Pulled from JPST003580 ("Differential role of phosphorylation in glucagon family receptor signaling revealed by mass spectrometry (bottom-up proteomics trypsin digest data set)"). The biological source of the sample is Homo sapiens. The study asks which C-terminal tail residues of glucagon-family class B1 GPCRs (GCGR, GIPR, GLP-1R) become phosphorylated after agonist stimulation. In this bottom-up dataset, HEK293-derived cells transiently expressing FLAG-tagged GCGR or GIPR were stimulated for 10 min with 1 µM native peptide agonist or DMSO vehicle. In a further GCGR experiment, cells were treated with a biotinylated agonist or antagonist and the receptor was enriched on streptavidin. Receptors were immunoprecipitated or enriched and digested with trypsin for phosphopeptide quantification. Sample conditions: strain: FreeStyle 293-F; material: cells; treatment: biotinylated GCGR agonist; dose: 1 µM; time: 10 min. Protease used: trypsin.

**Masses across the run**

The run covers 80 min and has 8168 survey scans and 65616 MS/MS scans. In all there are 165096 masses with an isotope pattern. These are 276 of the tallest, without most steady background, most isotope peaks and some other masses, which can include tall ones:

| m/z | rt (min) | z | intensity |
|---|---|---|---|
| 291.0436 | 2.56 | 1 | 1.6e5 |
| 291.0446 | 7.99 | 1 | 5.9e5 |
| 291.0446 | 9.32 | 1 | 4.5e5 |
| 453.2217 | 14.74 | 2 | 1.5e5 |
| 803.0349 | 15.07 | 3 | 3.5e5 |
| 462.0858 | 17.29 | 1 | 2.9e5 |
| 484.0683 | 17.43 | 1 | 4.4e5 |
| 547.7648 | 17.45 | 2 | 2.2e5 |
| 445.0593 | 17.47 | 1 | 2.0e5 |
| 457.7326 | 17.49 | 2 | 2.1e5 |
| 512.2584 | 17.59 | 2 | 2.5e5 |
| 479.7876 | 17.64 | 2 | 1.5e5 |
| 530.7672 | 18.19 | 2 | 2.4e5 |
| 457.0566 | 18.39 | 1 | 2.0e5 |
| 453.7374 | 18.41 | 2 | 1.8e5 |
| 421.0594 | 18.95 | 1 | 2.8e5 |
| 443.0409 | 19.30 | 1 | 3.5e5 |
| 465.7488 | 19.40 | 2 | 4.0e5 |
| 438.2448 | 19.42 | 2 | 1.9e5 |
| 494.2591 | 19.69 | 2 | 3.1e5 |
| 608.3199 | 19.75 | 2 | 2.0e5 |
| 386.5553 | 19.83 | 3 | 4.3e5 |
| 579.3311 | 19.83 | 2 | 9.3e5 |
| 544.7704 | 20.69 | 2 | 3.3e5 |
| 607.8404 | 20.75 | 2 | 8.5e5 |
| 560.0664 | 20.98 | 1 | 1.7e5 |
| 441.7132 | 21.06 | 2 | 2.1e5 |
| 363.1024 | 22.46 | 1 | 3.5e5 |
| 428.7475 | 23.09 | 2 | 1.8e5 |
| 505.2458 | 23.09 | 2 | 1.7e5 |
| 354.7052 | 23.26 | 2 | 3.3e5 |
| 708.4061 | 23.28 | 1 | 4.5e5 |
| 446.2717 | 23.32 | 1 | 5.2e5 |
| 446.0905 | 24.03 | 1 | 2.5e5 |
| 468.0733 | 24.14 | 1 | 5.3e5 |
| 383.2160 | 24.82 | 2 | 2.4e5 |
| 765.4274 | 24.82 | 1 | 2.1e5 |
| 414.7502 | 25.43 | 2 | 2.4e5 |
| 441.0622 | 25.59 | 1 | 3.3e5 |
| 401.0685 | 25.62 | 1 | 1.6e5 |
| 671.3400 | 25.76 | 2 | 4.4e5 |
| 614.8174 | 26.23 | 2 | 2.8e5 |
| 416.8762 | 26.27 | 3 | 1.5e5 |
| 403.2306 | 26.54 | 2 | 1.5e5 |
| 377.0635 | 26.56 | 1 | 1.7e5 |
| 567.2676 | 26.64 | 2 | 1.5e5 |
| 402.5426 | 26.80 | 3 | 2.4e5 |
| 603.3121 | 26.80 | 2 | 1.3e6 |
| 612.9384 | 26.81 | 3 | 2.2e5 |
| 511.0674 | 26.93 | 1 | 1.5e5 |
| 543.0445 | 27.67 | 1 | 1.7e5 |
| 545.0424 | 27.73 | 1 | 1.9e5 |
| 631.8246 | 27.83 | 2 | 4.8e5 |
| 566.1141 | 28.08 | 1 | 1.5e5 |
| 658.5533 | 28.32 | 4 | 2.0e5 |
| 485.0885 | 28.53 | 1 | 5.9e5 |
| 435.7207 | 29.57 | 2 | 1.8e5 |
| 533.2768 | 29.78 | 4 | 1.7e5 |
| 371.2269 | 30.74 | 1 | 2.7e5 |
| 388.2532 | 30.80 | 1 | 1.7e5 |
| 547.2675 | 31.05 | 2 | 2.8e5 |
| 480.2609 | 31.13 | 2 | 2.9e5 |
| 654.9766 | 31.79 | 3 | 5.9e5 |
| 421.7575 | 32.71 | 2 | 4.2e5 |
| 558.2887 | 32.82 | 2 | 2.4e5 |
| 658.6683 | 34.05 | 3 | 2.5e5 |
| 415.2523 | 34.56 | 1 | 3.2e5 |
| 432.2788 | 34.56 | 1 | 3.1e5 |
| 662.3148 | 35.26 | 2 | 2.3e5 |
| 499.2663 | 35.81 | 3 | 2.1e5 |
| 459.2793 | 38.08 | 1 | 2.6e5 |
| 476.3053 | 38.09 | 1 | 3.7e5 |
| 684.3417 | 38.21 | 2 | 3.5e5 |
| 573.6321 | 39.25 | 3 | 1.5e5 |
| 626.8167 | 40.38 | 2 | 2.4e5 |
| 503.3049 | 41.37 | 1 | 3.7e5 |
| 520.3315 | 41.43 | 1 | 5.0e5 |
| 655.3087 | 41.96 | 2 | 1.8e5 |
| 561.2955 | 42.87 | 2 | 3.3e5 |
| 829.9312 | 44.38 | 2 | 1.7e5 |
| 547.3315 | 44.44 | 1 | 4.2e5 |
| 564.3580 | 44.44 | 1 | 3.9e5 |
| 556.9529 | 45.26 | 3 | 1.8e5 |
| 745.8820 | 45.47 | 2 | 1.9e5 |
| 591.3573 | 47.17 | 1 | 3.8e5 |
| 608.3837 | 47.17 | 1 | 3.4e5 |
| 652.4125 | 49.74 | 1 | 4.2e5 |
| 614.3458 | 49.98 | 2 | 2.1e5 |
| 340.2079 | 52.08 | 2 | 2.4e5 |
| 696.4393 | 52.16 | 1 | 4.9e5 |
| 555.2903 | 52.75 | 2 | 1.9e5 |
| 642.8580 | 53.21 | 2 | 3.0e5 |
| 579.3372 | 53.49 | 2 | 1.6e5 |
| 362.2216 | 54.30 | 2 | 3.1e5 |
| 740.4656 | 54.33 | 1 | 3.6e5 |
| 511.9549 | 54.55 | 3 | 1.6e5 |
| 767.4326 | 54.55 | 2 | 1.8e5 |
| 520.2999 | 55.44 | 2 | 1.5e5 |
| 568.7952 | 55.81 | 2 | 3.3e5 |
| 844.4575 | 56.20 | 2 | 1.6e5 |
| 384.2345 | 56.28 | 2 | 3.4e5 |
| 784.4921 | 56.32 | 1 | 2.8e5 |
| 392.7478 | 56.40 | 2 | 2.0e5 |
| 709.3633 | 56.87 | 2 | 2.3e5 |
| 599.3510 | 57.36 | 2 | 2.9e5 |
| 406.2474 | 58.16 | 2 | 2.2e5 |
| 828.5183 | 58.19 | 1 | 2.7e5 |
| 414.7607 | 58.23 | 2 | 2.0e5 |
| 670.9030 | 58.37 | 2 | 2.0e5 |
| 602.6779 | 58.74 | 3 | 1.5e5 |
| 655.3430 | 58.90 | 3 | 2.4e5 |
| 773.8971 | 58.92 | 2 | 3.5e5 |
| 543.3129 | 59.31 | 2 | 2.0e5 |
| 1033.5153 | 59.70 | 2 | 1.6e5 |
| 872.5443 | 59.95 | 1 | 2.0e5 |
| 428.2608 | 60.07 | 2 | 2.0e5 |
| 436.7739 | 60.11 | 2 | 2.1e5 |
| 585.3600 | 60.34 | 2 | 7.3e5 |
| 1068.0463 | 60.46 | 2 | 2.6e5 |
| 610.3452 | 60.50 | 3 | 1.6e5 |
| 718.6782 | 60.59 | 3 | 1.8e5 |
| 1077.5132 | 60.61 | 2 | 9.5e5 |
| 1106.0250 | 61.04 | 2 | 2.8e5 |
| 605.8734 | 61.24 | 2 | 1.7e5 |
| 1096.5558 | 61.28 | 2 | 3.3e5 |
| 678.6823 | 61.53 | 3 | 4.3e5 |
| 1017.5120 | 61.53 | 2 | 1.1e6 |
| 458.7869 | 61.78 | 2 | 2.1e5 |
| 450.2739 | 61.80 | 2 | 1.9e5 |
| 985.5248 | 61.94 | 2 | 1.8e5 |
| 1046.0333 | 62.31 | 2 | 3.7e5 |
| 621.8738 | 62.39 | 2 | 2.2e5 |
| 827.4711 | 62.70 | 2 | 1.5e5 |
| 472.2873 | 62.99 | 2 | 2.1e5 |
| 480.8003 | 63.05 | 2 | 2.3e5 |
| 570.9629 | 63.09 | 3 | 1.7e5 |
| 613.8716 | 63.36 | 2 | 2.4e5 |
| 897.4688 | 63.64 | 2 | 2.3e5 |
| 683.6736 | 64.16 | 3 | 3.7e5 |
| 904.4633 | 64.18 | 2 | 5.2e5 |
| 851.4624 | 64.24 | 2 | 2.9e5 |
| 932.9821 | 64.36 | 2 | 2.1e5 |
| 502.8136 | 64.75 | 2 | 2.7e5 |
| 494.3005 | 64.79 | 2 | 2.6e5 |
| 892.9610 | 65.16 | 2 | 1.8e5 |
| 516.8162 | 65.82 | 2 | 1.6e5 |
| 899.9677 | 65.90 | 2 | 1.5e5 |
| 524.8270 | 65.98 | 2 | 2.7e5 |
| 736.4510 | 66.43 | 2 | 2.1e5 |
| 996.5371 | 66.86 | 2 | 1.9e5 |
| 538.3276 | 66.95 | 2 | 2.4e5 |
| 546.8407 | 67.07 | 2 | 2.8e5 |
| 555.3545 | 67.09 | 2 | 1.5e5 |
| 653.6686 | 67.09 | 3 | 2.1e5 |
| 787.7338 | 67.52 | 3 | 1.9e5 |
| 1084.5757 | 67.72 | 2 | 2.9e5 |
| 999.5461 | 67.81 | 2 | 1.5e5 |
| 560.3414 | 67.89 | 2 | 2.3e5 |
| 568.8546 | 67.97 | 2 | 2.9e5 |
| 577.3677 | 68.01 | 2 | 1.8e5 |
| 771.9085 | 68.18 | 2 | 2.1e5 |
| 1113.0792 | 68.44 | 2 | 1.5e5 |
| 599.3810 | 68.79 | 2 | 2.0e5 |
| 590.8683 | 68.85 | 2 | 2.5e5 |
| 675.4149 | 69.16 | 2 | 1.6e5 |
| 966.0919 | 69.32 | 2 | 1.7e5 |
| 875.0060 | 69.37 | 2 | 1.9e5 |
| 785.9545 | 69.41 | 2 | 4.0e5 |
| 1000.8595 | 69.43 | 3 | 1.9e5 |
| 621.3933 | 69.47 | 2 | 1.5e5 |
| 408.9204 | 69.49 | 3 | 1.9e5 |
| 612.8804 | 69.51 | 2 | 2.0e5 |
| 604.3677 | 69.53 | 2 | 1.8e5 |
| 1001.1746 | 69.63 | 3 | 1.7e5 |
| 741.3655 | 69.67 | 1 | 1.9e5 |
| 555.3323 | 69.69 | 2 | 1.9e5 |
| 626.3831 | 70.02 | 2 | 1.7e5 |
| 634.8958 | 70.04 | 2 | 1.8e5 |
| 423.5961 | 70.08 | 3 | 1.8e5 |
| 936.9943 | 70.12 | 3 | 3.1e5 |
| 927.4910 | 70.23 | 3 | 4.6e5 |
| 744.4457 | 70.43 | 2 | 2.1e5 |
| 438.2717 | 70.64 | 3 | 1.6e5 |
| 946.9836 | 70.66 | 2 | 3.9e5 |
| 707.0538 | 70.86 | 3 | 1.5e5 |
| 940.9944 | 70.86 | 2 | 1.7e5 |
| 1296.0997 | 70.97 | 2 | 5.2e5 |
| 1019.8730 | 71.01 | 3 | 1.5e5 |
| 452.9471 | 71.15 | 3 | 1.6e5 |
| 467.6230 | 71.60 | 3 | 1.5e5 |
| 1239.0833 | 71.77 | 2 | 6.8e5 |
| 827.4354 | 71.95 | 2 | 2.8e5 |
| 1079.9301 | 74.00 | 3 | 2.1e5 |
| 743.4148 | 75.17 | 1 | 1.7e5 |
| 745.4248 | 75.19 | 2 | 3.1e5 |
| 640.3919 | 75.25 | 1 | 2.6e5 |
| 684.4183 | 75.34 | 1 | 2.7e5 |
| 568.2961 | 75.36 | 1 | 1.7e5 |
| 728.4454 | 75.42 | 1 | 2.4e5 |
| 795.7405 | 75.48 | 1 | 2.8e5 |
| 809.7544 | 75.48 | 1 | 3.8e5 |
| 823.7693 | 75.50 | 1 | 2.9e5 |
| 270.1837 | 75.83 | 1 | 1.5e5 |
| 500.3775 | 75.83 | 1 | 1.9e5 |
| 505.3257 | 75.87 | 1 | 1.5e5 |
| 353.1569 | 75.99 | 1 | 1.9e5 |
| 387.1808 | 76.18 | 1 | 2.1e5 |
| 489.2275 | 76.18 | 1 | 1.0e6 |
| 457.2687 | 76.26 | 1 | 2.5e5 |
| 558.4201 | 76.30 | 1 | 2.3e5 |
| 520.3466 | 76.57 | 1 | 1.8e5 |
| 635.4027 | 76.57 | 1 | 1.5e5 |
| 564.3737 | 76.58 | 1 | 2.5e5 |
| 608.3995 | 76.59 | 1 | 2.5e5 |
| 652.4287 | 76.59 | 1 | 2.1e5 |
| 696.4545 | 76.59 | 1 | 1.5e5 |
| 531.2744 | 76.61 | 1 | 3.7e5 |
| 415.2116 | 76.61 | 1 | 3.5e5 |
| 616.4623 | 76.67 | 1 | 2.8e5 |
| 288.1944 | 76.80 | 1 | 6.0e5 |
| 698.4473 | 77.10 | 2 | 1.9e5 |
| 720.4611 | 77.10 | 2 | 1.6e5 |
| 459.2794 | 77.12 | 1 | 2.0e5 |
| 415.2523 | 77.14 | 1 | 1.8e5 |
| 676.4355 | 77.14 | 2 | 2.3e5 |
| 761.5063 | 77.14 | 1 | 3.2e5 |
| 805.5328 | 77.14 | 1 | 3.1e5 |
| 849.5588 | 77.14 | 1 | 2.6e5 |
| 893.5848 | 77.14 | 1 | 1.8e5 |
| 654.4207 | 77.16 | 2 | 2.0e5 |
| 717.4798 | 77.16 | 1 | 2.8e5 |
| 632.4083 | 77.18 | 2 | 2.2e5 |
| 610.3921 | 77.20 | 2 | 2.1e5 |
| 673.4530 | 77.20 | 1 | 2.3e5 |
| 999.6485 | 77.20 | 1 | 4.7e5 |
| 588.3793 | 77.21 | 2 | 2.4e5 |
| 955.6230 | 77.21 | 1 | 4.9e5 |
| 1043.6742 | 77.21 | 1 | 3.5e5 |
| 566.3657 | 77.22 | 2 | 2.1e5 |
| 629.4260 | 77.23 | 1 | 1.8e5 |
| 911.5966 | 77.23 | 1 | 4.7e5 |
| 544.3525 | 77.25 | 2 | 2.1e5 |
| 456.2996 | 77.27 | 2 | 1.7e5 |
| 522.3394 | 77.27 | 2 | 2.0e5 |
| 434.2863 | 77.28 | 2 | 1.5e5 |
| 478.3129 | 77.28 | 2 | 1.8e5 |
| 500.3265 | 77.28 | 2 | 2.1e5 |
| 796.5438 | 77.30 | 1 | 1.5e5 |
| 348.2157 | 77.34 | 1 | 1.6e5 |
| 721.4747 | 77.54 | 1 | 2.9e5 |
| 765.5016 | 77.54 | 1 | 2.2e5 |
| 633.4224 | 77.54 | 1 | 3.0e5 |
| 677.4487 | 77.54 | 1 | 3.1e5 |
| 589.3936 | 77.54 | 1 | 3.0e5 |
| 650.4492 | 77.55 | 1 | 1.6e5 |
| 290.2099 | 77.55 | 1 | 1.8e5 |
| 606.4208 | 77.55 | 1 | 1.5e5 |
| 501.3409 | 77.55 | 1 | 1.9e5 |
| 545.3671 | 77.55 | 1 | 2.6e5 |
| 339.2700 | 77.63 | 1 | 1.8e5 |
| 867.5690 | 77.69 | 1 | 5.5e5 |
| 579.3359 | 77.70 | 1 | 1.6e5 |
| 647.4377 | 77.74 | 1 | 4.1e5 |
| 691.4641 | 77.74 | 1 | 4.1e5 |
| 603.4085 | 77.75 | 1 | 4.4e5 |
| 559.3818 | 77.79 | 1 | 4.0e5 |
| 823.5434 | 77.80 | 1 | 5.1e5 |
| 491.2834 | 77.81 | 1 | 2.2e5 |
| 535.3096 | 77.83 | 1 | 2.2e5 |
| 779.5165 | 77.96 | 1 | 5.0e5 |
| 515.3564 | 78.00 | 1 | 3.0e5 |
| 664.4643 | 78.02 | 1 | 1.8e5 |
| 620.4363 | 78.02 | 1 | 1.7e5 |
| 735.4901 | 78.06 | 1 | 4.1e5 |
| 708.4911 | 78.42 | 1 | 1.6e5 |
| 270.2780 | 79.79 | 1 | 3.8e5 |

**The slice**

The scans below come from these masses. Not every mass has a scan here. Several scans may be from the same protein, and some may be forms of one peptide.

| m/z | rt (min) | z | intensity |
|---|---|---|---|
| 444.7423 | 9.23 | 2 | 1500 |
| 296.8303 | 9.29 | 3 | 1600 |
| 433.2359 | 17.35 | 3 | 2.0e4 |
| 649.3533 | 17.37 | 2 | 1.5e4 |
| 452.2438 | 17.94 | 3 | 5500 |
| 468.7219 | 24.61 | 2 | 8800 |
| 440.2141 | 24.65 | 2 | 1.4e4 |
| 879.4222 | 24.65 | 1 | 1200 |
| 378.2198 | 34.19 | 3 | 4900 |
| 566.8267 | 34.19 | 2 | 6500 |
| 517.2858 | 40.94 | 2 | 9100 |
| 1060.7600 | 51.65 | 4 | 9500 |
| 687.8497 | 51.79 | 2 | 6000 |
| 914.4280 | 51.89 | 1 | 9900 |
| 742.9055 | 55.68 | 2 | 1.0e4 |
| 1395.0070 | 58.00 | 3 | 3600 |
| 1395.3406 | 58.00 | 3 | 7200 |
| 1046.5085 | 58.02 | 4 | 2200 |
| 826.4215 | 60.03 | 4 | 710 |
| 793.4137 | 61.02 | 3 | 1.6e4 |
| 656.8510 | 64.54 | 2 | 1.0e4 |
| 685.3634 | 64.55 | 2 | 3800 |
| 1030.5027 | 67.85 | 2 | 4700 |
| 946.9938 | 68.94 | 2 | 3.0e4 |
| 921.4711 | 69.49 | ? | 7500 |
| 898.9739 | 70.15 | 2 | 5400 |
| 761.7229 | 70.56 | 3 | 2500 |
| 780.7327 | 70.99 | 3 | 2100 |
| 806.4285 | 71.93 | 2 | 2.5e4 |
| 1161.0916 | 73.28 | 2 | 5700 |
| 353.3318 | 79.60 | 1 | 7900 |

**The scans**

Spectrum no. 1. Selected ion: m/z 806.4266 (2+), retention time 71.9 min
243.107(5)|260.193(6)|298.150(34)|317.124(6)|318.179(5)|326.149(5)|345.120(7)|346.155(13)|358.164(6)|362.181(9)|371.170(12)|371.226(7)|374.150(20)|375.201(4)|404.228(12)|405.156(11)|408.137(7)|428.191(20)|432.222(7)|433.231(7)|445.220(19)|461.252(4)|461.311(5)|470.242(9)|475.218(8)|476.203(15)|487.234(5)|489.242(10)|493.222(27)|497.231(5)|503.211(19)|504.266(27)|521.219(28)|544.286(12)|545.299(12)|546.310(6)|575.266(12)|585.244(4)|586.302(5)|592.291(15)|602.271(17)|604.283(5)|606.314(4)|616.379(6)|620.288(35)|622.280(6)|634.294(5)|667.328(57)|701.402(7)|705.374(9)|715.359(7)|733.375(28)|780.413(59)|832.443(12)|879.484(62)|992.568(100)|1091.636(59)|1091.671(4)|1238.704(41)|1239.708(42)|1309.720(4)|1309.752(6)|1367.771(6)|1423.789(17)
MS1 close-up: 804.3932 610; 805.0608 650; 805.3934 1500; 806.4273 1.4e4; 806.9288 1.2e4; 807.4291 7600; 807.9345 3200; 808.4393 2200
Candidate sequences:
1. GMGGAFVLVLYDEIK (0.50)
2. GMGGAFVLVLYDELK (0.50)
Leucine and isoleucine cannot be told apart here.
Protein: ADP/ATP translocase 2 (SLC25A5, P05141) (or a close relative)
Fragment ions (first sequence): y8 992.568 | y7 879.484 | y9 1091.636 | y6 780.413 | y5 667.328 | y10 isotope 1239.708 | y10 1238.704 | b7 620.288 | b6 521.219 | b8 733.375 | y4 504.266 | a6 493.222 | b5 374.150 | b6-H2O 503.211 | b7-H2O 602.271 | y13 1423.789 | a7 592.291 | a5 346.155 | b9 832.443 | a8 705.374 | b8-H2O 715.359 | y3-H2O 371.226 | y11 1309.752 | y2 260.193 | internal-DEI 358.164 | internal-AFV 318.179 | y4-NH3 487.234 | internal-GAFV 375.201

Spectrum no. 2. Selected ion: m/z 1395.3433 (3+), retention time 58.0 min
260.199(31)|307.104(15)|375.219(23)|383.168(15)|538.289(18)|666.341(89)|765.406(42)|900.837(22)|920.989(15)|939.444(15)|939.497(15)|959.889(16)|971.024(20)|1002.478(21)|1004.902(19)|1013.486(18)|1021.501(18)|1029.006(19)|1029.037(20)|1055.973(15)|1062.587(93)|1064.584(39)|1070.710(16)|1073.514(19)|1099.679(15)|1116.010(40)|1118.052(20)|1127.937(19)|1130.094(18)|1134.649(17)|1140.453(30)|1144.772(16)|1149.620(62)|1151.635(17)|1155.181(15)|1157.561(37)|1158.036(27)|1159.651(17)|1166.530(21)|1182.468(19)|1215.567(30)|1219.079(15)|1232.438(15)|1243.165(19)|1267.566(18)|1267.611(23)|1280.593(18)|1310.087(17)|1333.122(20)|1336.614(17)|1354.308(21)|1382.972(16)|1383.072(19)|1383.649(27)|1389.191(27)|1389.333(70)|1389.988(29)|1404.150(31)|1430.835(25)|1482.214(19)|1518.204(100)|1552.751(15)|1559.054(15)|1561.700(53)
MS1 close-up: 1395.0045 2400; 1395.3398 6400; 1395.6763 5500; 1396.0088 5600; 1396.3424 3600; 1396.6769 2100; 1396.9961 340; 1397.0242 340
Candidate sequences:
1. TAQALAQLAAQHSQSGSTTTSSWDMGSTTQSPSLVQYDLK at M+1 (0.40)
2. TAQALAQ[+0.9840]LAAQHSQSGSTTTSSWDMGSTTQSPSLVQYDLK (0.05)
Protein: Ubiquitin-associated protein 2-like (UBAP2L, Q14157), if the peptide is right
Fragment ions (first sequence): y9 1062.587 | precursor-NH3+++ 1389.333 | y10 1149.620 | b23++ 1157.561 | y2 260.199 | b25++ 1280.593 | y4 538.289

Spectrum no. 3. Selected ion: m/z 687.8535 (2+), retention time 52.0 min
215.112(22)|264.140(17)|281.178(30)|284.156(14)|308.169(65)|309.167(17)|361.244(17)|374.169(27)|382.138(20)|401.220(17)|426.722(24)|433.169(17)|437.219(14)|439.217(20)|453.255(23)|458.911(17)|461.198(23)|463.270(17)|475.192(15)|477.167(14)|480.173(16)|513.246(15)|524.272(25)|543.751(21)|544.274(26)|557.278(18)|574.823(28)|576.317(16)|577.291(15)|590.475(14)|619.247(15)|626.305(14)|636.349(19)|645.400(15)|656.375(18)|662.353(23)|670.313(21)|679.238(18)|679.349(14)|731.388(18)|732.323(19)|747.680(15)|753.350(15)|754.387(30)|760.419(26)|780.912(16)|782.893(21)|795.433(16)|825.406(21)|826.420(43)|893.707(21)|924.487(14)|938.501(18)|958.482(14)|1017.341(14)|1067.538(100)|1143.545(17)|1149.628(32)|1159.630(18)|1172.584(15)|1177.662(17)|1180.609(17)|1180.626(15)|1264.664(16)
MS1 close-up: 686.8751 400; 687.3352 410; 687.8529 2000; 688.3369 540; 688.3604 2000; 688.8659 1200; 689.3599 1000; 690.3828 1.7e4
Candidate sequences:
1. [+57.0215]-HIEIFTDLSSR (0.60)
2. H[+57.0215]IEIFTDLSSR (0.25)
The doubt is over which residue is modified.
Protein: X-ray repair cross-complementing protein 5 (XRCC5, P13010)
Fragment ions (first sequence): y9 1067.538 | b2 308.169 | y7 825.406 | b9++ 557.278 | y8 938.501 | y10 1180.626 | y5 577.291 | b3 437.219 | precursor-NH3++ 679.349

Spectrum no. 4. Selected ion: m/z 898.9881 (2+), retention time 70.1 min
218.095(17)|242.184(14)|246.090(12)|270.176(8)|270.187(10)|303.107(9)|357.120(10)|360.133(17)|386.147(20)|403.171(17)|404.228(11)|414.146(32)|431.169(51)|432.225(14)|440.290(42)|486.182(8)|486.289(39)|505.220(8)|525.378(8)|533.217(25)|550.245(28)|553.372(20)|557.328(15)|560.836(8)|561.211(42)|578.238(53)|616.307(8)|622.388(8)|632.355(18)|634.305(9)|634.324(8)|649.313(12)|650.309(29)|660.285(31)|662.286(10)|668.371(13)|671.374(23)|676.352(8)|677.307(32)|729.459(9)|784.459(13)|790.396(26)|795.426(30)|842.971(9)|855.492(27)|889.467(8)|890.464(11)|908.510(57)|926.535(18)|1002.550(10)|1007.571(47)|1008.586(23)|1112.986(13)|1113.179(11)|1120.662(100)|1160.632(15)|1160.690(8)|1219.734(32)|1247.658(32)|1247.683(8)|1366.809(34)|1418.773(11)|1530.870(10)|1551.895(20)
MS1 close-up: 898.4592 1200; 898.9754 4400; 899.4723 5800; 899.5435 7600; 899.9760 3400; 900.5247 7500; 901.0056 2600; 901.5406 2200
Candidate sequences:
1. [+57.0215]-GMGGAFVLVLYDEIKK (0.35)
2. [+57.0215]-GMGGAFVLVLYDELKK (0.35)
Leucine and isoleucine cannot be told apart here.
Protein: ADP/ATP translocase 2 (SLC25A5, P05141) (or a close relative), if the peptide is right
Fragment ions (first sequence): y9 1120.662 | y7 908.510 | b6 578.238 | b5 431.169 | y8 1007.571 | y11 1366.809 | b7 677.307 | y10 1219.734 | y6 795.426 | a6 550.245 | b8 790.396 | y14 1551.895 | y5 632.355 | a2 218.095 | b4 360.133 | internal-IK 242.184 | a7 649.313 | b2 246.090 | precursor-NH3++ 890.464 | b10 1002.550 | b3 303.107 | b9 889.467 | y9++ 560.836

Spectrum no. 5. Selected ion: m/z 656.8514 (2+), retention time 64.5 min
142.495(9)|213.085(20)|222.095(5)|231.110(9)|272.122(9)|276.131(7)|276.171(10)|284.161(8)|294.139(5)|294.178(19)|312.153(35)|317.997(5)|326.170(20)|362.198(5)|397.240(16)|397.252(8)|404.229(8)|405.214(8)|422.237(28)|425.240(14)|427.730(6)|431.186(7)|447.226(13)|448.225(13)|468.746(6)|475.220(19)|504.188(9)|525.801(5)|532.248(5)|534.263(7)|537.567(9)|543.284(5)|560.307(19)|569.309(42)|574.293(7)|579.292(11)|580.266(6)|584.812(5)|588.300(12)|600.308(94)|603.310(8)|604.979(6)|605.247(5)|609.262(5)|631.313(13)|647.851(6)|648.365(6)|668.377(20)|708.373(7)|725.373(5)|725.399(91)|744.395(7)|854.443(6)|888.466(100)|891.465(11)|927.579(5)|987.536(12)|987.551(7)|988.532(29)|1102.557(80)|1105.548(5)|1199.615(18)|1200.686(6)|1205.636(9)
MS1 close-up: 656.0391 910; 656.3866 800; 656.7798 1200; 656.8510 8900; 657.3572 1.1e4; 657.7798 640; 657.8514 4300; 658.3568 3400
Candidate sequences:
1. LPDVYGVFQFK (0.99)
Protein: Dolichyl-diphosphooligosaccharide--protein glycosyltransferase 48 kDa subunit (DDOST, P39656)
Fragment ions: y7 888.466 | y10++ 600.308 | y6 725.399 | y9 1102.557 | y4 569.309 | y3 422.237 | b3 326.170 | y5 668.377 | internal-PDVY 475.220 | y2 294.178 | a5 560.307 | y10 1199.615 | b4 425.240 | internal-PDVYGV 631.313 | b5 588.300 | y8 987.536 | b8 891.465 | y2-H2O 276.171 | y3-H2O 404.229 | y3-NH3 405.214 | y6-NH3 708.373 | b7 744.395 | precursor-H2O++ 647.851

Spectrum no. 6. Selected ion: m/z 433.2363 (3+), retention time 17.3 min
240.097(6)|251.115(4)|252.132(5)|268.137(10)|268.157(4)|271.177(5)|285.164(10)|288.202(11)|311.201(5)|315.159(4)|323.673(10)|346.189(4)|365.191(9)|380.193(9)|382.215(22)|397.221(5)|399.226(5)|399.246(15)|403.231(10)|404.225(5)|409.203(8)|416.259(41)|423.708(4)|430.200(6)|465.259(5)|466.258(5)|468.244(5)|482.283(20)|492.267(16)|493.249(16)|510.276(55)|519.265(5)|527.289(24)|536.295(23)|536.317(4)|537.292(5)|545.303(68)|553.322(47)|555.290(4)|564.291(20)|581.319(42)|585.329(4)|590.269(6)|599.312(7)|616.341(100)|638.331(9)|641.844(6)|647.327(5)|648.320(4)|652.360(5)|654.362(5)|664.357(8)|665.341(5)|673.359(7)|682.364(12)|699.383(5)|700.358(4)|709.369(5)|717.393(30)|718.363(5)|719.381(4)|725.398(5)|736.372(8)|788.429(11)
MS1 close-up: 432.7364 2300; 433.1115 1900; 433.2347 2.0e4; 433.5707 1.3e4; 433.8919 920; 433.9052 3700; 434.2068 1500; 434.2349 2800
Candidate sequences:
1. QRPQATAEQIR (0.99)
Protein: Ubiquitin-associated protein 2-like (UBAP2L, Q14157)
Fragment ions: y5 616.341 | y4 545.303 | b4 510.276 | a5 553.322 | b5 581.319 | y3 416.259 | y6 717.393 | y4-H2O 527.289 | b3 382.215 | b5-NH3 564.291 | a4 482.283 | b4-NH3 493.249 | b4-H2O 492.267 | b6 682.364 | y7 788.429 | y2 288.202 | b2 285.164 | b2-NH3 268.137 | b3-NH3 365.191 | b7-NH3 736.372 | b6-H2O 664.357 | y5-NH3 599.312 | y6-H2O 699.383 | y2-NH3 271.177 | b6-NH3 665.341 | y10++ 585.329 | y6-NH3 700.358

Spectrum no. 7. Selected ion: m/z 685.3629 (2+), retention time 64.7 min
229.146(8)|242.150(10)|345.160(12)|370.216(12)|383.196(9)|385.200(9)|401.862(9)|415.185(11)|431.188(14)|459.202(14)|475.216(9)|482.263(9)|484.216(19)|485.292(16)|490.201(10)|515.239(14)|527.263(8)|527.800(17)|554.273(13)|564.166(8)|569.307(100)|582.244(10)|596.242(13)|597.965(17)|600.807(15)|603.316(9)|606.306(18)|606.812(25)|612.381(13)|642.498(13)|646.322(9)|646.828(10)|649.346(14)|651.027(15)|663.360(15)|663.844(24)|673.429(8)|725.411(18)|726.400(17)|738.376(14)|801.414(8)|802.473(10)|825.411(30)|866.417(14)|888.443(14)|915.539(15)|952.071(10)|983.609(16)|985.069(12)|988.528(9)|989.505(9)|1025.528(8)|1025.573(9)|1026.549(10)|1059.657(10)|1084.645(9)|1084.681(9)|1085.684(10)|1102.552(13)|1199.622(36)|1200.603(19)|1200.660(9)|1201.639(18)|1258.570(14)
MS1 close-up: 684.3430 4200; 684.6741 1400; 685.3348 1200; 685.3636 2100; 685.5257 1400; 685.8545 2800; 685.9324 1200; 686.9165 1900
Against scan 5, this peptide measures about 57.02 Da heavier. The peaks in common include scan 5's y4, y6, y9 and y10. Moved by the same mass: scan 5's b3 to 383.196, b4 to 482.263, b7 to 801.414.
Candidate sequences:
1. [+57.0215]-LPDVYGVFQFK (0.90)
Protein: Dolichyl-diphosphooligosaccharide--protein glycosyltransferase 48 kDa subunit (DDOST, P39656)
Fragment ions: y4 569.307 | y10 1199.622 | y6 725.411 | y9 1102.552 | b4 482.263 | b3 383.196 | b7 801.414

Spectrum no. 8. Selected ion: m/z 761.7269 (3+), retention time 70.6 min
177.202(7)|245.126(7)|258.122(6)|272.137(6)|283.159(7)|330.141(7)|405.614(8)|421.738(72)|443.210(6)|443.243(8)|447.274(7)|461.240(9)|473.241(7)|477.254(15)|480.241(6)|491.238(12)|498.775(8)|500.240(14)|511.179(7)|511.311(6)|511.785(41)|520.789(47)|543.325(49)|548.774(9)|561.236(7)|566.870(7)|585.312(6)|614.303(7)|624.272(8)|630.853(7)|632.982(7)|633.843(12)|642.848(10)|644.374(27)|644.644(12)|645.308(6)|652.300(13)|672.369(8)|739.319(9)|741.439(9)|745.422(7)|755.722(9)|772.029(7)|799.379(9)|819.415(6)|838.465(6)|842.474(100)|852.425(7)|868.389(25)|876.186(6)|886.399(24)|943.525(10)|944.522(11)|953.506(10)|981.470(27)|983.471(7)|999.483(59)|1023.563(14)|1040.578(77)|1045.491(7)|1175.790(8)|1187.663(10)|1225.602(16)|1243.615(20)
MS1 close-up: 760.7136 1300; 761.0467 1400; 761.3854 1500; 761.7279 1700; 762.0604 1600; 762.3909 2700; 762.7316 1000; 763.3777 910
Candidate sequences:
1. FPLDYYSIPFPTPTTPLTGR (0.98)
Protein: Ubiquitin-associated protein 2-like (UBAP2L, Q14157)
Fragment ions: y8 842.474 | y10 1040.578 | y8++ 421.738 | b8 999.483 | y5 543.325 | y10++ 520.789 | y10-H2O++ 511.785 | y6 644.374 | b8-H2O 981.470 | b7-H2O 868.389 | b7 886.399 | b10 1243.615 | b10-H2O 1225.602 | y10-NH3 1023.563 | internal-PLDYY 652.300 | y12-H2O++ 633.843 | y9 isotope 944.522 | y12++ 642.848 | y9 943.525 | internal-YSIP 461.240 | precursor-H2O+++ 755.722 | b6 799.379 | y7 745.422 | b2 245.126 | b4 473.241 | y11-H2O++ 585.312

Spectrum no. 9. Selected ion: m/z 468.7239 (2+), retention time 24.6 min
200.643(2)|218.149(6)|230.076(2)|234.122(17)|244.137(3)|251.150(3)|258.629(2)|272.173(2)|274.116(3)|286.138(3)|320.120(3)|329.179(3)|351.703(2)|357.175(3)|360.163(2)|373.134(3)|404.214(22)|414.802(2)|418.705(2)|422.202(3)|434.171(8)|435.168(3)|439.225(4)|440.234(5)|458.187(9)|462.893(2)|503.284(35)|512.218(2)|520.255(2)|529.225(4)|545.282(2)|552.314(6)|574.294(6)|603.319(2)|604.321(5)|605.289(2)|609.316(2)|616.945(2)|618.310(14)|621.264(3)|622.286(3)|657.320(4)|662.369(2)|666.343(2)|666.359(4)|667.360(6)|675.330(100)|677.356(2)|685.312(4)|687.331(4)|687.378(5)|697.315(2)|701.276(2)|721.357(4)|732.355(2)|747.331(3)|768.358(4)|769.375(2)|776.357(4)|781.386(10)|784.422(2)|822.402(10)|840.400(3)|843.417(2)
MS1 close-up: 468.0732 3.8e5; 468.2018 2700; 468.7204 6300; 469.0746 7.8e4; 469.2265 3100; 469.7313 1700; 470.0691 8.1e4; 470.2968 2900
Candidate sequences:
1. [+57.0215]-GFGDVGEAK (0.60)
Protein: Ubiquitin-associated protein 2-like (UBAP2L, Q14157), if the peptide is right
Fragment ions: y7 675.330 | y5 503.284 | y4 404.214 | a2 234.122 | y6 618.310 | y8 822.402 | b4 434.171 | y2 218.149 | y7-H2O 657.320 | y3-H2O 329.179 | internal-VGE 286.138 | internal-VGEA 357.175

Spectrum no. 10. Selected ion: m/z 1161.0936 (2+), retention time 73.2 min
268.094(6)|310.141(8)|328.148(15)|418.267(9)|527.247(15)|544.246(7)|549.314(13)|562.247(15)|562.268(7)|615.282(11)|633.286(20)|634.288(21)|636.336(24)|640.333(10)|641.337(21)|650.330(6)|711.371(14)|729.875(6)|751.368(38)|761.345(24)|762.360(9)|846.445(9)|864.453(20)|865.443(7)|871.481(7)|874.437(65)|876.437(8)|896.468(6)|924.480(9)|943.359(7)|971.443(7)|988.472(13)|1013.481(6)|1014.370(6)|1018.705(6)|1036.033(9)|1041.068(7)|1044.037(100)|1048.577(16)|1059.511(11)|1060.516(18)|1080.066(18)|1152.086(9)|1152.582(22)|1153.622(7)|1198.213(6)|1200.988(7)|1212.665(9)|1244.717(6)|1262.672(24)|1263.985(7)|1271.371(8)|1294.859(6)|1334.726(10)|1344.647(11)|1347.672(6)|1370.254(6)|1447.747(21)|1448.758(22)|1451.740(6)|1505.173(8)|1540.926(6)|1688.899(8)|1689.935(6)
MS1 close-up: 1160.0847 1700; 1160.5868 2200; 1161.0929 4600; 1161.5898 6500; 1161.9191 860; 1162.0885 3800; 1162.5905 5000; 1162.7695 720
Candidate sequences:
1. YAPTEAQLNAVDALIDSMSLAK (0.99)
Protein: X-ray repair cross-complementing protein 5 (XRCC5, P13010)
Fragment ions: y20++ 1044.037 | b8 874.437 | y7 751.368 | b7 761.345 | y12 1262.672 | y6 636.336 | y14 isotope 1448.758 | precursor-NH3++ 1152.582 | y14 1447.747 | y8 864.453 | b6 633.286 | y10 1048.577 | b5 562.247 | internal-PTEAQ 527.247 | b9 988.472 | y5 549.314 | b13 1344.647 | b6-H2O 615.282 | b10 1059.511 | internal-PTEAQL 640.333 | precursor-H2O++ 1152.086 | y8-H2O 846.445 | y4 418.267 | y16 1688.899 | b5-H2O 544.246 | b9-NH3 971.443

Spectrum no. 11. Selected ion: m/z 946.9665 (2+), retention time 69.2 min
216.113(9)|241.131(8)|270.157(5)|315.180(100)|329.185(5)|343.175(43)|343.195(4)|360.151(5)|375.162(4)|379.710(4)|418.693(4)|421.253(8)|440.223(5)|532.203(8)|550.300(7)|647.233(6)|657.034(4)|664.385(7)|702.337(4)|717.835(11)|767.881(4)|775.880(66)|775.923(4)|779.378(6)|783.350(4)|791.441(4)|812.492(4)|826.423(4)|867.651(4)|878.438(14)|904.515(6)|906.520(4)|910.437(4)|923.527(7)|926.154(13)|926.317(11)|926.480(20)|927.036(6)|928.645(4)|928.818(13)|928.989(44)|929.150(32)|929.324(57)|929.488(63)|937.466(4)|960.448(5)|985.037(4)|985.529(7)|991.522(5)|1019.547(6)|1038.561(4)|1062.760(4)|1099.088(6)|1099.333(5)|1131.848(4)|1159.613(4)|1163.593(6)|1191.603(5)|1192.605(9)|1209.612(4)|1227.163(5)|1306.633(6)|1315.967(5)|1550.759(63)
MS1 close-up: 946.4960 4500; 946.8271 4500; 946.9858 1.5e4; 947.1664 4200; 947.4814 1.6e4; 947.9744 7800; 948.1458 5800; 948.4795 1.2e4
Candidate sequences:
1. [+57.0215]-WVPFDGDDIQLEFVR (0.75)
Protein: Dolichyl-diphosphooligosaccharide--protein glycosyltransferase 48 kDa subunit (DDOST, P39656), if the peptide is right
Fragment ions: a2 315.180 | y13++ 775.880 | y13 1550.759 | b2 343.175 | a1 216.113 | internal-PFDGD 532.203 | y3 421.253 | y4 550.300 | y11 1306.633 | y8 1019.547 | internal-PFDGDD 647.233 | y7 904.515 | b3 440.223 | y10 1191.603 | b5 702.337 | y6 791.441

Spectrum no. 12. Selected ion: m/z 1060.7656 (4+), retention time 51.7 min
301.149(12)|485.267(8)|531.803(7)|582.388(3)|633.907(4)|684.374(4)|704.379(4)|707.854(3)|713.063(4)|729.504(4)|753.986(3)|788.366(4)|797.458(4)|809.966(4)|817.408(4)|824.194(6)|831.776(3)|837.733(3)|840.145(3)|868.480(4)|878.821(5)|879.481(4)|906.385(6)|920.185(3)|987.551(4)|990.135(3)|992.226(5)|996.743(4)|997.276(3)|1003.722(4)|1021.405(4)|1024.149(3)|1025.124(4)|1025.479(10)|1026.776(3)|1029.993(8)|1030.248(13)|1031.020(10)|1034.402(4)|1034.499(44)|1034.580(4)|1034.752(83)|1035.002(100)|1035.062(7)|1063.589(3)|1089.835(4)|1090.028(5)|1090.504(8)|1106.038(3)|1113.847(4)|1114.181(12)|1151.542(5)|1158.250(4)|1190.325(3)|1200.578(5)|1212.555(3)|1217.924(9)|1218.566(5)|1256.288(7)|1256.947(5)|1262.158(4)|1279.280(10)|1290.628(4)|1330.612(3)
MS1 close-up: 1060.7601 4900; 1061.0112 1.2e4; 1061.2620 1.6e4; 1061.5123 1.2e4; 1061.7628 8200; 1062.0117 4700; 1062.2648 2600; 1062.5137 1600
Candidate sequences: unknown

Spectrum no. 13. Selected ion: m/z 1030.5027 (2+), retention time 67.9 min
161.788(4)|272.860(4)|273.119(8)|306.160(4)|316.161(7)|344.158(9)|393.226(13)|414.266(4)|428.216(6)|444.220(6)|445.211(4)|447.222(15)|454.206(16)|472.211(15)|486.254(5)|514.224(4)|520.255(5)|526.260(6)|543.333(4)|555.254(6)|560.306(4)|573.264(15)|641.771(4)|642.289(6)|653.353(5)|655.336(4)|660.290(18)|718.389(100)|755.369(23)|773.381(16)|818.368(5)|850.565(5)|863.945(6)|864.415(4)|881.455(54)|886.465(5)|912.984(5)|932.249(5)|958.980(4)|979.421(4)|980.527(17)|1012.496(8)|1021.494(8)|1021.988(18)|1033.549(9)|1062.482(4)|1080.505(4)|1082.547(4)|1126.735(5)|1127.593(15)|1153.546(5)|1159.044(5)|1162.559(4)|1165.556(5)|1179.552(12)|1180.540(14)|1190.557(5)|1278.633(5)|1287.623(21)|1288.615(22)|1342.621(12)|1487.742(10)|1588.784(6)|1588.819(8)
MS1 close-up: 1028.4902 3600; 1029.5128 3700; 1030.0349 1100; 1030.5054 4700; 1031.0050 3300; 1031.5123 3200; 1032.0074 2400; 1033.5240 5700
Candidate sequences:
1. SGGAAGATSLC[+57.0215]FVYPLDFAR (0.99)
Protein: ADP/ATP translocase 2 (SLC25A5, P05141) (or a close relative)
Fragment ions: y6 718.389 | y7 881.455 | b10-H2O 755.369 | y10 1287.623 | b9 660.290 | precursor-NH3++ 1021.988 | y8 980.527 | b10 773.381 | b7-H2O 454.206 | b7 472.211 | b8 573.264 | y9 1127.593 | internal-LDFA 447.222 | y3 393.226 | b14 1342.621 | b13 1179.552 | y12 1487.742 | b5 344.158 | precursor-H2O++ 1021.494 | b4 273.119 | a5 316.161 | b8-H2O 555.254 | y13 1588.784 | b9-H2O 642.289 | a7 444.220 | b12-H2O 1062.482

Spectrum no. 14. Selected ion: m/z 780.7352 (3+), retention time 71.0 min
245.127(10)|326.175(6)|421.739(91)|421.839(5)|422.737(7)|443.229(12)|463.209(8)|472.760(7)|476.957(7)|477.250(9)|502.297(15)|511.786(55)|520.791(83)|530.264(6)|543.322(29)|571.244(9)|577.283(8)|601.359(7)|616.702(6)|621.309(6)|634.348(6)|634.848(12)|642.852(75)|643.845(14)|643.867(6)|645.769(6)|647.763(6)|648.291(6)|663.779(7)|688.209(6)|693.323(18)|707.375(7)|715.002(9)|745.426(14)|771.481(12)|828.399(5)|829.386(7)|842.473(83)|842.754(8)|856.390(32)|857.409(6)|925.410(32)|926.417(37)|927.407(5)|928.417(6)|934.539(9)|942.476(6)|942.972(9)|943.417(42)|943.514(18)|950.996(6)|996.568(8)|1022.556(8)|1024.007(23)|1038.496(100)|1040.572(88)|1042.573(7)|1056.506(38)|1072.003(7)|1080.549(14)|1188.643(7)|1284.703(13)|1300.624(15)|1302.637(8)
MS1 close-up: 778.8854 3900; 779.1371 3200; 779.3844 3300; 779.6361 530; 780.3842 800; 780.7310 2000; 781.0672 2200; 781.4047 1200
Candidate sequences:
1. [+57.0215]-FPLDYYSIPFPTPTTPLTGR (0.45)
2. FPLD[+57.0215]YYSIPFPTPTTPLTGR (0.25)
The doubt is over which residue is modified.
Protein: Ubiquitin-associated protein 2-like (UBAP2L, Q14157), if the peptide is right
Fragment ions (first sequence): b8-H2O 1038.496 | y8++ 421.739 | y10 1040.572 | y10++ 520.791 | y8 842.473 | y12++ 642.852 | y10-H2O++ 511.786 | b7 943.417 | b8 1056.506 | b7-H2O isotope 926.417 | b7-H2O 925.410 | b6 856.390 | y5 543.322 | y9 943.514 | b5 693.323 | b10 1300.624 | y7 745.426 | y12 1284.703 | internal-PFPT 443.229 | internal-PF 245.127 | y10-H2O 1022.556 | y12-NH3++ 634.348 | b4 530.264

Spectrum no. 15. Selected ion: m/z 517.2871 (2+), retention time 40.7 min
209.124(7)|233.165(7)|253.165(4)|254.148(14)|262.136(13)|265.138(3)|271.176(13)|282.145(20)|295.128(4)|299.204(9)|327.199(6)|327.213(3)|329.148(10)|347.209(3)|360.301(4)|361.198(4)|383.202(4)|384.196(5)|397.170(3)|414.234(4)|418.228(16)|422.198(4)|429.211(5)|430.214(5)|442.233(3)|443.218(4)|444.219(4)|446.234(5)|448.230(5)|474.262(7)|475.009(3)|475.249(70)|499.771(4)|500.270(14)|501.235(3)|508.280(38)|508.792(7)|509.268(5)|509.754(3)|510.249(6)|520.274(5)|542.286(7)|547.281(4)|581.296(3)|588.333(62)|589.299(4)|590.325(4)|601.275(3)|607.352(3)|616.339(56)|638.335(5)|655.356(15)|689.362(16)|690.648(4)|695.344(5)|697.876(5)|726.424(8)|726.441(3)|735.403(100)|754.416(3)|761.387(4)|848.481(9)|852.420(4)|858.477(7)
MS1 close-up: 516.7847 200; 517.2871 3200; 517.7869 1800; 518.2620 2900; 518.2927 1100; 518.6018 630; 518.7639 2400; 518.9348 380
Candidate sequences:
1. [+57.0215]-QIFLGGVDK (0.80)
Protein: ADP/ATP translocase 2 (SLC25A5, P05141) (or a close relative), if the peptide is right
Fragment ions: y7 735.403 | y5 475.249 | y6 588.333 | b5 616.339 | precursor-H2O++ 508.280 | b2-NH3 282.145 | y4 418.228 | b6-H2O 655.356 | a2 271.176 | y2 262.136 | y8 848.481 | b4-NH3 542.286 | internal-LGGV 327.199 | b3-NH3 429.211 | b3 446.234 | b7-H2O 754.416

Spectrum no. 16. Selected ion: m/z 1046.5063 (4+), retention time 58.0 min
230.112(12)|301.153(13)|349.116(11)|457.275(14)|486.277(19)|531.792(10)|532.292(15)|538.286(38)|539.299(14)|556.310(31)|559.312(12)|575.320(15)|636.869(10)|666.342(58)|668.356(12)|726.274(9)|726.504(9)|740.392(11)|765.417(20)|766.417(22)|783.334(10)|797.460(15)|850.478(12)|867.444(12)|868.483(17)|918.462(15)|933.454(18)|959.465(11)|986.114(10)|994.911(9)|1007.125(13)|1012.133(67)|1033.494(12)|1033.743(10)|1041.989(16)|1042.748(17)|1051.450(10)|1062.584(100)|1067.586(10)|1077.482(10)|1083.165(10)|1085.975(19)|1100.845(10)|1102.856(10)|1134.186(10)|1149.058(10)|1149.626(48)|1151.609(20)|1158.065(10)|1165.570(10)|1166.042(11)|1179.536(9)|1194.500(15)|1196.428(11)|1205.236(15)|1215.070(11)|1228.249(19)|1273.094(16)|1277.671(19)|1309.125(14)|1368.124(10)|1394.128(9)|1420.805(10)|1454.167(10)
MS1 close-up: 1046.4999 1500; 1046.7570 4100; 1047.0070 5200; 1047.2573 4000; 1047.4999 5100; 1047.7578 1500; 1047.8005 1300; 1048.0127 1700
Candidate sequences:
1. TAQALAQLAAQHSQSGSTTTSSWDMGSTTQSPSLVQYDLK (0.90)
Protein: Ubiquitin-associated protein 2-like (UBAP2L, Q14157)
Fragment ions: y9 1062.584 | y5 666.342 | y10 1149.626 | y4 538.286 | b6 556.310 | y6 765.417 | y11 1277.671 | b9 868.483 | precursor-H2O++++ 1041.989 | y10++ 575.320 | b8 797.460 | b19-NH3++ 918.462 | b26++ 1309.125 | b3 301.153 | b9-H2O 850.478 | internal-TQ 230.112 | b18-H2O++ 867.444 | y13++ 740.392 | y21++ 1166.042 | b24++ 1215.070 | y9++ 531.792 | b23-NH3++ 1149.058 | b11 1067.586 | b28-H2O++ 1394.128

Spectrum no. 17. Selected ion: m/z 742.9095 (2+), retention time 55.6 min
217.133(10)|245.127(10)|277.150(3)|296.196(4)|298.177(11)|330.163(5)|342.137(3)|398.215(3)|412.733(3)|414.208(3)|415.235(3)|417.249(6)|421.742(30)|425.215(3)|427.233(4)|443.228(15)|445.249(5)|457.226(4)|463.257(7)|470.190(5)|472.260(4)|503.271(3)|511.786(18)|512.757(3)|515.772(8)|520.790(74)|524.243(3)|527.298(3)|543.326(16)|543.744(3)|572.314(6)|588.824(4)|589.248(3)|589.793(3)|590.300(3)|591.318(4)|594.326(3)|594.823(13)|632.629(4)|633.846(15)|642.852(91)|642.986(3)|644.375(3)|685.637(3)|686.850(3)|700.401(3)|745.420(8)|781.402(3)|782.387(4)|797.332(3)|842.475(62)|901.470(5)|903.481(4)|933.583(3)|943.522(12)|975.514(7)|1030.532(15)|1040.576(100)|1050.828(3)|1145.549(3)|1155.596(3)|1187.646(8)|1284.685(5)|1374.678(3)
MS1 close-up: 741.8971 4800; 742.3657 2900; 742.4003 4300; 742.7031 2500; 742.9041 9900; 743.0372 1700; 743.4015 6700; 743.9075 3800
Against scan 8, the neutral mass is about 798.35 Da lighter. Recurring here: scan 8's y6, y7, y8, y8++, y9, y10, y10++ and y12++.
Candidate sequences:
1. SIPFPTPTTPLTGR (0.99)
Protein: Ubiquitin-associated protein 2-like (UBAP2L, Q14157)
Fragment ions: y10 1040.576 | y12++ 642.852 | y10++ 520.790 | y8 842.475 | y8++ 421.742 | y10-H2O++ 511.786 | y5 543.326 | internal-PFPT 443.228 | y12-H2O++ 633.846 | y9 943.522 | b3 298.177 | internal-PF 245.127 | internal-PF-CO 217.133 | y11 1187.646 | y7 745.420 | y9-H2O++ 463.257 | a4 417.249 | b4 445.249 | y12 1284.685 | b4-H2O 427.233 | y9++ 472.260 | y11++ 594.326 | y6 644.375 | y8-H2O++ 412.733

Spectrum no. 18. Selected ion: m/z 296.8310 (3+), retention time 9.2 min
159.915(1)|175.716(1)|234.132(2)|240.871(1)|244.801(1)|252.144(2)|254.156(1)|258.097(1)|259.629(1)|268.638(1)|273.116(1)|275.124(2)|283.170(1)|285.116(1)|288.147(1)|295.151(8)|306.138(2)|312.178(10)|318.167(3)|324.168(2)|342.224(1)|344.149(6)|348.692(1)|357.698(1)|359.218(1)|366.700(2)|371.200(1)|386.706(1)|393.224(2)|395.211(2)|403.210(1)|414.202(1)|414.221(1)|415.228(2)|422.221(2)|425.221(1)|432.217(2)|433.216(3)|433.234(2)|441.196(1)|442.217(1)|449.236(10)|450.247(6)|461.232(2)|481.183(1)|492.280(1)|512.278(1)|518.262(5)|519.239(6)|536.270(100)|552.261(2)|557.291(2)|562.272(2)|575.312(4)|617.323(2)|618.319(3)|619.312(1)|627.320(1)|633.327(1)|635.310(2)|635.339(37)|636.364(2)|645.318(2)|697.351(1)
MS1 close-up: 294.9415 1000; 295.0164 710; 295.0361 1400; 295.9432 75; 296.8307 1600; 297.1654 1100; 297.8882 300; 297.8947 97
Candidate sequences:
1. VGPVSHHR (0.99)
Protein: Dolichyl-diphosphooligosaccharide--protein glycosyltransferase 48 kDa subunit (DDOST, P39656)
Fragment ions: y4 536.270 | y5 635.339 | y2 312.178 | y3 449.236 | y2-NH3 295.151 | y4-NH3 519.239 | y4-H2O 518.262 | y5-NH3 618.319 | y5++ 318.167 | internal-HH 275.124 | y6++ 366.700 | y5-H2O 617.323 | y3-NH3 432.217 | internal-VSH 324.168 | y7++ 395.211 | y6+++ 244.801 | y6-H2O++ 357.698 | y4++ 268.638 | y4-H2O++ 259.629

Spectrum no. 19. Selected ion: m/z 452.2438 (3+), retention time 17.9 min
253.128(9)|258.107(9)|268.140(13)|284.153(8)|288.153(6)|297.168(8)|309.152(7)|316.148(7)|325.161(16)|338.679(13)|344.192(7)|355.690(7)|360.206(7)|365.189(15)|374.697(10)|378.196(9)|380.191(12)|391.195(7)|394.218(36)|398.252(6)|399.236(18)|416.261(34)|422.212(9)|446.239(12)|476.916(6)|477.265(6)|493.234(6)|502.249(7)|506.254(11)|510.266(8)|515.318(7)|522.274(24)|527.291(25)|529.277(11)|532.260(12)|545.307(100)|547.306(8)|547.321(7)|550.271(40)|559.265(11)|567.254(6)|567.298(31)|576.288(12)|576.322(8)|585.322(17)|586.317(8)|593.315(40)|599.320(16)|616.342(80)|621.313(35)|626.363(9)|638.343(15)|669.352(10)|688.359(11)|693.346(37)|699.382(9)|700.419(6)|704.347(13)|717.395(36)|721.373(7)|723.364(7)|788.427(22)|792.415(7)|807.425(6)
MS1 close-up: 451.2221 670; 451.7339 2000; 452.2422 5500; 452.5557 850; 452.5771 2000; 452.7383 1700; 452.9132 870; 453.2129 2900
Relative to scan 6, this peptide measures about 57.02 Da heavier. Recurring here: scan 6's y3, y4, y5, y6, y7 and y10++. Moved by the same mass: that scan's b4 to 567.298, b5 to 638.343.
Candidate sequences:
1. [+57.0215]-QRPQATAEQIR (0.80)
Protein: Ubiquitin-associated protein 2-like (UBAP2L, Q14157), if the peptide is right
Fragment ions: y4 545.307 | y5 616.342 | b4-NH3 550.271 | y6 717.395 | b5-NH3 621.313 | y3 416.261 | b4 567.298 | y4-H2O 527.291 | y7 788.427 | y3-NH3 399.236 | y10++ 585.322 | b2-NH3 325.161 | y5-NH3 599.320 | b5 638.343 | precursor-H2O+++ 446.239 | internal-EQ 258.107 | b3-NH3 422.212 | y6-H2O 699.382 | b4++ 284.153 | y10-H2O++ 576.322 | b7-H2O 792.415 | b6-H2O 721.373 | y3-H2O 398.252

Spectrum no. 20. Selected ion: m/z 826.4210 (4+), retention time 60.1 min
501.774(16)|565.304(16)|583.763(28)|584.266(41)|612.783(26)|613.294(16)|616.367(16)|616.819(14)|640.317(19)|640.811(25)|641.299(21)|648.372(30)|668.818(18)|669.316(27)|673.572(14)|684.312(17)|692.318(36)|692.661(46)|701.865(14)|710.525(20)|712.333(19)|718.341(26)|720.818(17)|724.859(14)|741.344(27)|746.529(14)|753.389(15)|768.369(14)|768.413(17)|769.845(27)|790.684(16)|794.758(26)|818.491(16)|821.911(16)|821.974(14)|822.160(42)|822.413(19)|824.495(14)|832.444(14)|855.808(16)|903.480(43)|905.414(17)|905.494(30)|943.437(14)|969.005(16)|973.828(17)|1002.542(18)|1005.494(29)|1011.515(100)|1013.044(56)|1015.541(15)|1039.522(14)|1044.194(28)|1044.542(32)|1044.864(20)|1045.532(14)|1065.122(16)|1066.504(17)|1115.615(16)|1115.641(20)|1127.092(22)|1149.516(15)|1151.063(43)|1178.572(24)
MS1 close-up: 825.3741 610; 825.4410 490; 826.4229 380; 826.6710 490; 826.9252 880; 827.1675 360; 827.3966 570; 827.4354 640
Candidate sequences: unassigned

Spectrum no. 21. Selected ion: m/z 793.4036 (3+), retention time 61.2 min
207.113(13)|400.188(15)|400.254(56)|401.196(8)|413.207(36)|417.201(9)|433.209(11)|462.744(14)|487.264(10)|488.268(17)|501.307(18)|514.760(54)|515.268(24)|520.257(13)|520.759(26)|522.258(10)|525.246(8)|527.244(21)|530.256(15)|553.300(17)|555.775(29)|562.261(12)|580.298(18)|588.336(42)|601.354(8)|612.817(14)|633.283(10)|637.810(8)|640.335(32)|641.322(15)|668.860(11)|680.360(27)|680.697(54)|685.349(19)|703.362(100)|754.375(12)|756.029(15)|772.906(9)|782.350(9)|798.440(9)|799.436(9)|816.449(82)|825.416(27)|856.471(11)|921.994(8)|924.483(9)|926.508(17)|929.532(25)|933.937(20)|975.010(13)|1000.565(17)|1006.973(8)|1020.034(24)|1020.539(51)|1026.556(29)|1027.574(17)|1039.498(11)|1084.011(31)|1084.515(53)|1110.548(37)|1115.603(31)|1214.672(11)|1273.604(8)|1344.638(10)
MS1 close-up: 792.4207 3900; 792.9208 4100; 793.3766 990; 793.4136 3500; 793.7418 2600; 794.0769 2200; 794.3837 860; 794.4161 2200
Candidate sequences:
1. YAPTEAQLNAVDALIDSM[+57.0215]SLAK (0.30)
2. YAPTEAQLNAVDALID[+57.0215]SMSLAK (0.10)
The doubt is over which residue is modified.
Protein: X-ray repair cross-complementing protein 5 (XRCC5, P13010), if the peptide is right
Fragment ions (first sequence): y4-H2O 400.254 | y10++ 553.300 | a2 207.113 | b4 433.209 | b13 1344.638 | b6 633.283 | b12 1273.604

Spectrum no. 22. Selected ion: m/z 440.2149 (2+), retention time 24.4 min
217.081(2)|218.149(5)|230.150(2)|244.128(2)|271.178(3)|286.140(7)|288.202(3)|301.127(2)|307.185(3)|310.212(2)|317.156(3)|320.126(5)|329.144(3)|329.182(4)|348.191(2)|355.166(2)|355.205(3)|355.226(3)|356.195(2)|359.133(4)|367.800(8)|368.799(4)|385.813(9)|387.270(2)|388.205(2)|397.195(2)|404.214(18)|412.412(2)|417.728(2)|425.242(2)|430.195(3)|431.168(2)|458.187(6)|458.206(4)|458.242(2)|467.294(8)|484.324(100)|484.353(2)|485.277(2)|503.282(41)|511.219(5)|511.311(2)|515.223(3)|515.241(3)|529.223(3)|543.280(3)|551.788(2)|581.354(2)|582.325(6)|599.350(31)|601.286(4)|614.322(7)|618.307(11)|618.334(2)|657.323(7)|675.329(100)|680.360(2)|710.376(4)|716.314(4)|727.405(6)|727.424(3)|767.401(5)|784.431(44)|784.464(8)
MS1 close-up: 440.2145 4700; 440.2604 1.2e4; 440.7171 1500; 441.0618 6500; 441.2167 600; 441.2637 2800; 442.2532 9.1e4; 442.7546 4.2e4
Candidate sequences:
1. GFGDVGEAK (0.99)
Protein: Ubiquitin-associated protein 2-like (UBAP2L, Q14157)
Fragment ions: y7 675.329 | y5 503.282 | y4 404.214 | y6 618.307 | internal-VGE 286.140 | y7-H2O 657.323 | internal-FGD 320.126 | y2 218.149 | b4-H2O 359.133 | y3-H2O 329.182 | y6-NH3 601.286 | b5-H2O 458.206 | internal-GDVG 329.144 | b6-H2O 515.223 | y5-H2O 485.277

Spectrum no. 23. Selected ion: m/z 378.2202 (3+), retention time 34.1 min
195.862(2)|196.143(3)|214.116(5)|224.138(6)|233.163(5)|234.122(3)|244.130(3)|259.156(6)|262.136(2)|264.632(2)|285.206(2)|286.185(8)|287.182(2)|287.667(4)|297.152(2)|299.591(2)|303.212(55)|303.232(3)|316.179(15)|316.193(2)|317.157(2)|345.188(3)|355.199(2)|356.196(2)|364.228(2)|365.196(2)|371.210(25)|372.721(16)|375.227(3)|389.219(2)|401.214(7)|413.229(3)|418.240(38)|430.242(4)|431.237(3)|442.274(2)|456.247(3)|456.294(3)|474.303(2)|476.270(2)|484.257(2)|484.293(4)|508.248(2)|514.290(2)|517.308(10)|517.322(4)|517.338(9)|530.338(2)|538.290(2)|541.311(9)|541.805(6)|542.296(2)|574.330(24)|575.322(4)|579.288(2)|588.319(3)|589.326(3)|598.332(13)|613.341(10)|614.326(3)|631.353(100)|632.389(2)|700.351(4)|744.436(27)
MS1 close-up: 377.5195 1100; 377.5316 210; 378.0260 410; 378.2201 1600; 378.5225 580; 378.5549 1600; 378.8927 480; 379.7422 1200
Candidate sequences:
1. QIFLGGVDKR (0.99)
Protein: ADP/ATP translocase 2 (SLC25A5, P05141)
Fragment ions: y6 631.353 | y2 303.212 | y3 418.240 | y7 744.436 | b3-H2O 371.210 | y5 574.330 | y7++ 372.721 | y6++ 316.179 | b6-H2O 598.332 | y4 517.308 | y6-H2O 613.341 | b5-H2O 541.311 | y2-NH3 286.185 | y3-NH3 401.214 | b2-H2O 224.138 | y4++ 259.156 | internal-GGV 214.116 | b4-H2O 484.293 | y5++ 287.667 | y6-NH3 614.326 | internal-DK 244.130 | b3 389.219 | b5-NH3 542.296

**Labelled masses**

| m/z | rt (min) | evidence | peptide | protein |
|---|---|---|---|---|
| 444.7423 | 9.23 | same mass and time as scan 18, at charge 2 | VGPVSHHR | DDOST |
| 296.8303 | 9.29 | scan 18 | VGPVSHHR | DDOST |
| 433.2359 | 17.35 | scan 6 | QRPQATAEQIR | UBAP2L |
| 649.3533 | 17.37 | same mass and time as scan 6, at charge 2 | QRPQATAEQIR | UBAP2L |
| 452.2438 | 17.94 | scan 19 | [+57.0215]-QRPQATAEQIR (uncertain) | UBAP2L, if the peptide is right |
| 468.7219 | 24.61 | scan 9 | [+57.0215]-GFGDVGEAK (uncertain) | UBAP2L, if the peptide is right |
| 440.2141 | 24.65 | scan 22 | GFGDVGEAK | UBAP2L |
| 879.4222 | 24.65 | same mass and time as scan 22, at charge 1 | GFGDVGEAK | UBAP2L |
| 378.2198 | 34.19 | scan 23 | QIFLGGVDKR | SLC25A5 |
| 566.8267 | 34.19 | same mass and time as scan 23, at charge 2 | QIFLGGVDKR | SLC25A5 |
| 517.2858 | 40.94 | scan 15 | [+57.0215]-QIFLGGVDK (uncertain) | SLC25A5 (or a close relative), if the peptide is right |
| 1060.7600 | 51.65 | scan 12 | not assigned | - |
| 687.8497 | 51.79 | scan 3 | [+57.0215]-HIEIFTDLSSR (site uncertain) | XRCC5 |
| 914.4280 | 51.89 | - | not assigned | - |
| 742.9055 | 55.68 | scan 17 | SIPFPTPTTPLTGR | UBAP2L |
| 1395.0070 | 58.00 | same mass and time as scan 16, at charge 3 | TAQALAQLAAQHSQSGSTTTSSWDMGSTTQSPSLVQYDLK | UBAP2L |
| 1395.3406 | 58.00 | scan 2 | TAQALAQLAAQHSQSGSTTTSSWDMGSTTQSPSLVQYDLK at M+1 (only a guess) | UBAP2L, if the peptide is right |
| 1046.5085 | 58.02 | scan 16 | TAQALAQLAAQHSQSGSTTTSSWDMGSTTQSPSLVQYDLK | UBAP2L |
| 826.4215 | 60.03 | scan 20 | not assigned | - |
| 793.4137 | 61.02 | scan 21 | YAPTEAQLNAVDALIDSM[+57.0215]SLAK (only a guess) | XRCC5, if the peptide is right |
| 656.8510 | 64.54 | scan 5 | LPDVYGVFQFK | DDOST |
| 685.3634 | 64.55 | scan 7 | [+57.0215]-LPDVYGVFQFK | DDOST |
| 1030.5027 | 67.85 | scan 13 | SGGAAGATSLC[+57.0215]FVYPLDFAR | SLC25A5 (or a close relative) |
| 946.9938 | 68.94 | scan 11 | [+57.0215]-WVPFDGDDIQLEFVR (uncertain) | DDOST, if the peptide is right |
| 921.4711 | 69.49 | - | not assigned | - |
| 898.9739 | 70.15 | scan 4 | [+57.0215]-GMGGAFVLVLYDEIKK (only a guess) | SLC25A5 (or a close relative), if the peptide is right |
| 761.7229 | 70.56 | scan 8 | FPLDYYSIPFPTPTTPLTGR | UBAP2L |
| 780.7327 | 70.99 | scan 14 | [+57.0215]-FPLDYYSIPFPTPTTPLTGR (only a guess) | UBAP2L, if the peptide is right |
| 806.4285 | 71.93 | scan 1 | GMGGAFVLVLYDEIK (I or L uncertain) | SLC25A5 (or a close relative) |
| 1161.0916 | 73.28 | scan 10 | YAPTEAQLNAVDALIDSMSLAK | XRCC5 |
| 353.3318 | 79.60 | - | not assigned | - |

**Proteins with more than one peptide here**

- Scans 1, 13 and 23: 3 peptides of ADP/ATP translocase 2 (SLC25A5, P05141). These scans cover residues 97-106, 119-138 and 281-295 of its 298 residues. 2 of the peptides could also come from a close relative. Scans 4 and 15 may belong here too.
- Scans 3 and 10: 2 peptides of X-ray repair cross-complementing protein 5 (XRCC5, P13010). These scans cover residues 131-141 and 444-465 of its 732 residues. Scan 21 may belong here too.
- Scans 5, 7 and 18: 2 peptides of Dolichyl-diphosphooligosaccharide--protein glycosyltransferase 48 kDa subunit (DDOST, P39656). These scans cover residues 308-315 and 381-391 of its 456 residues. Scan 11 may belong here too.
- Scans 6, 8, 16, 17 and 22: 5 peptides of Ubiquitin-associated protein 2-like (UBAP2L, Q14157). These scans cover residues 27-37, 345-353, 368-407 and 830-849 of its 1087 residues. Scans 2, 9, 14 and 19 may belong here too.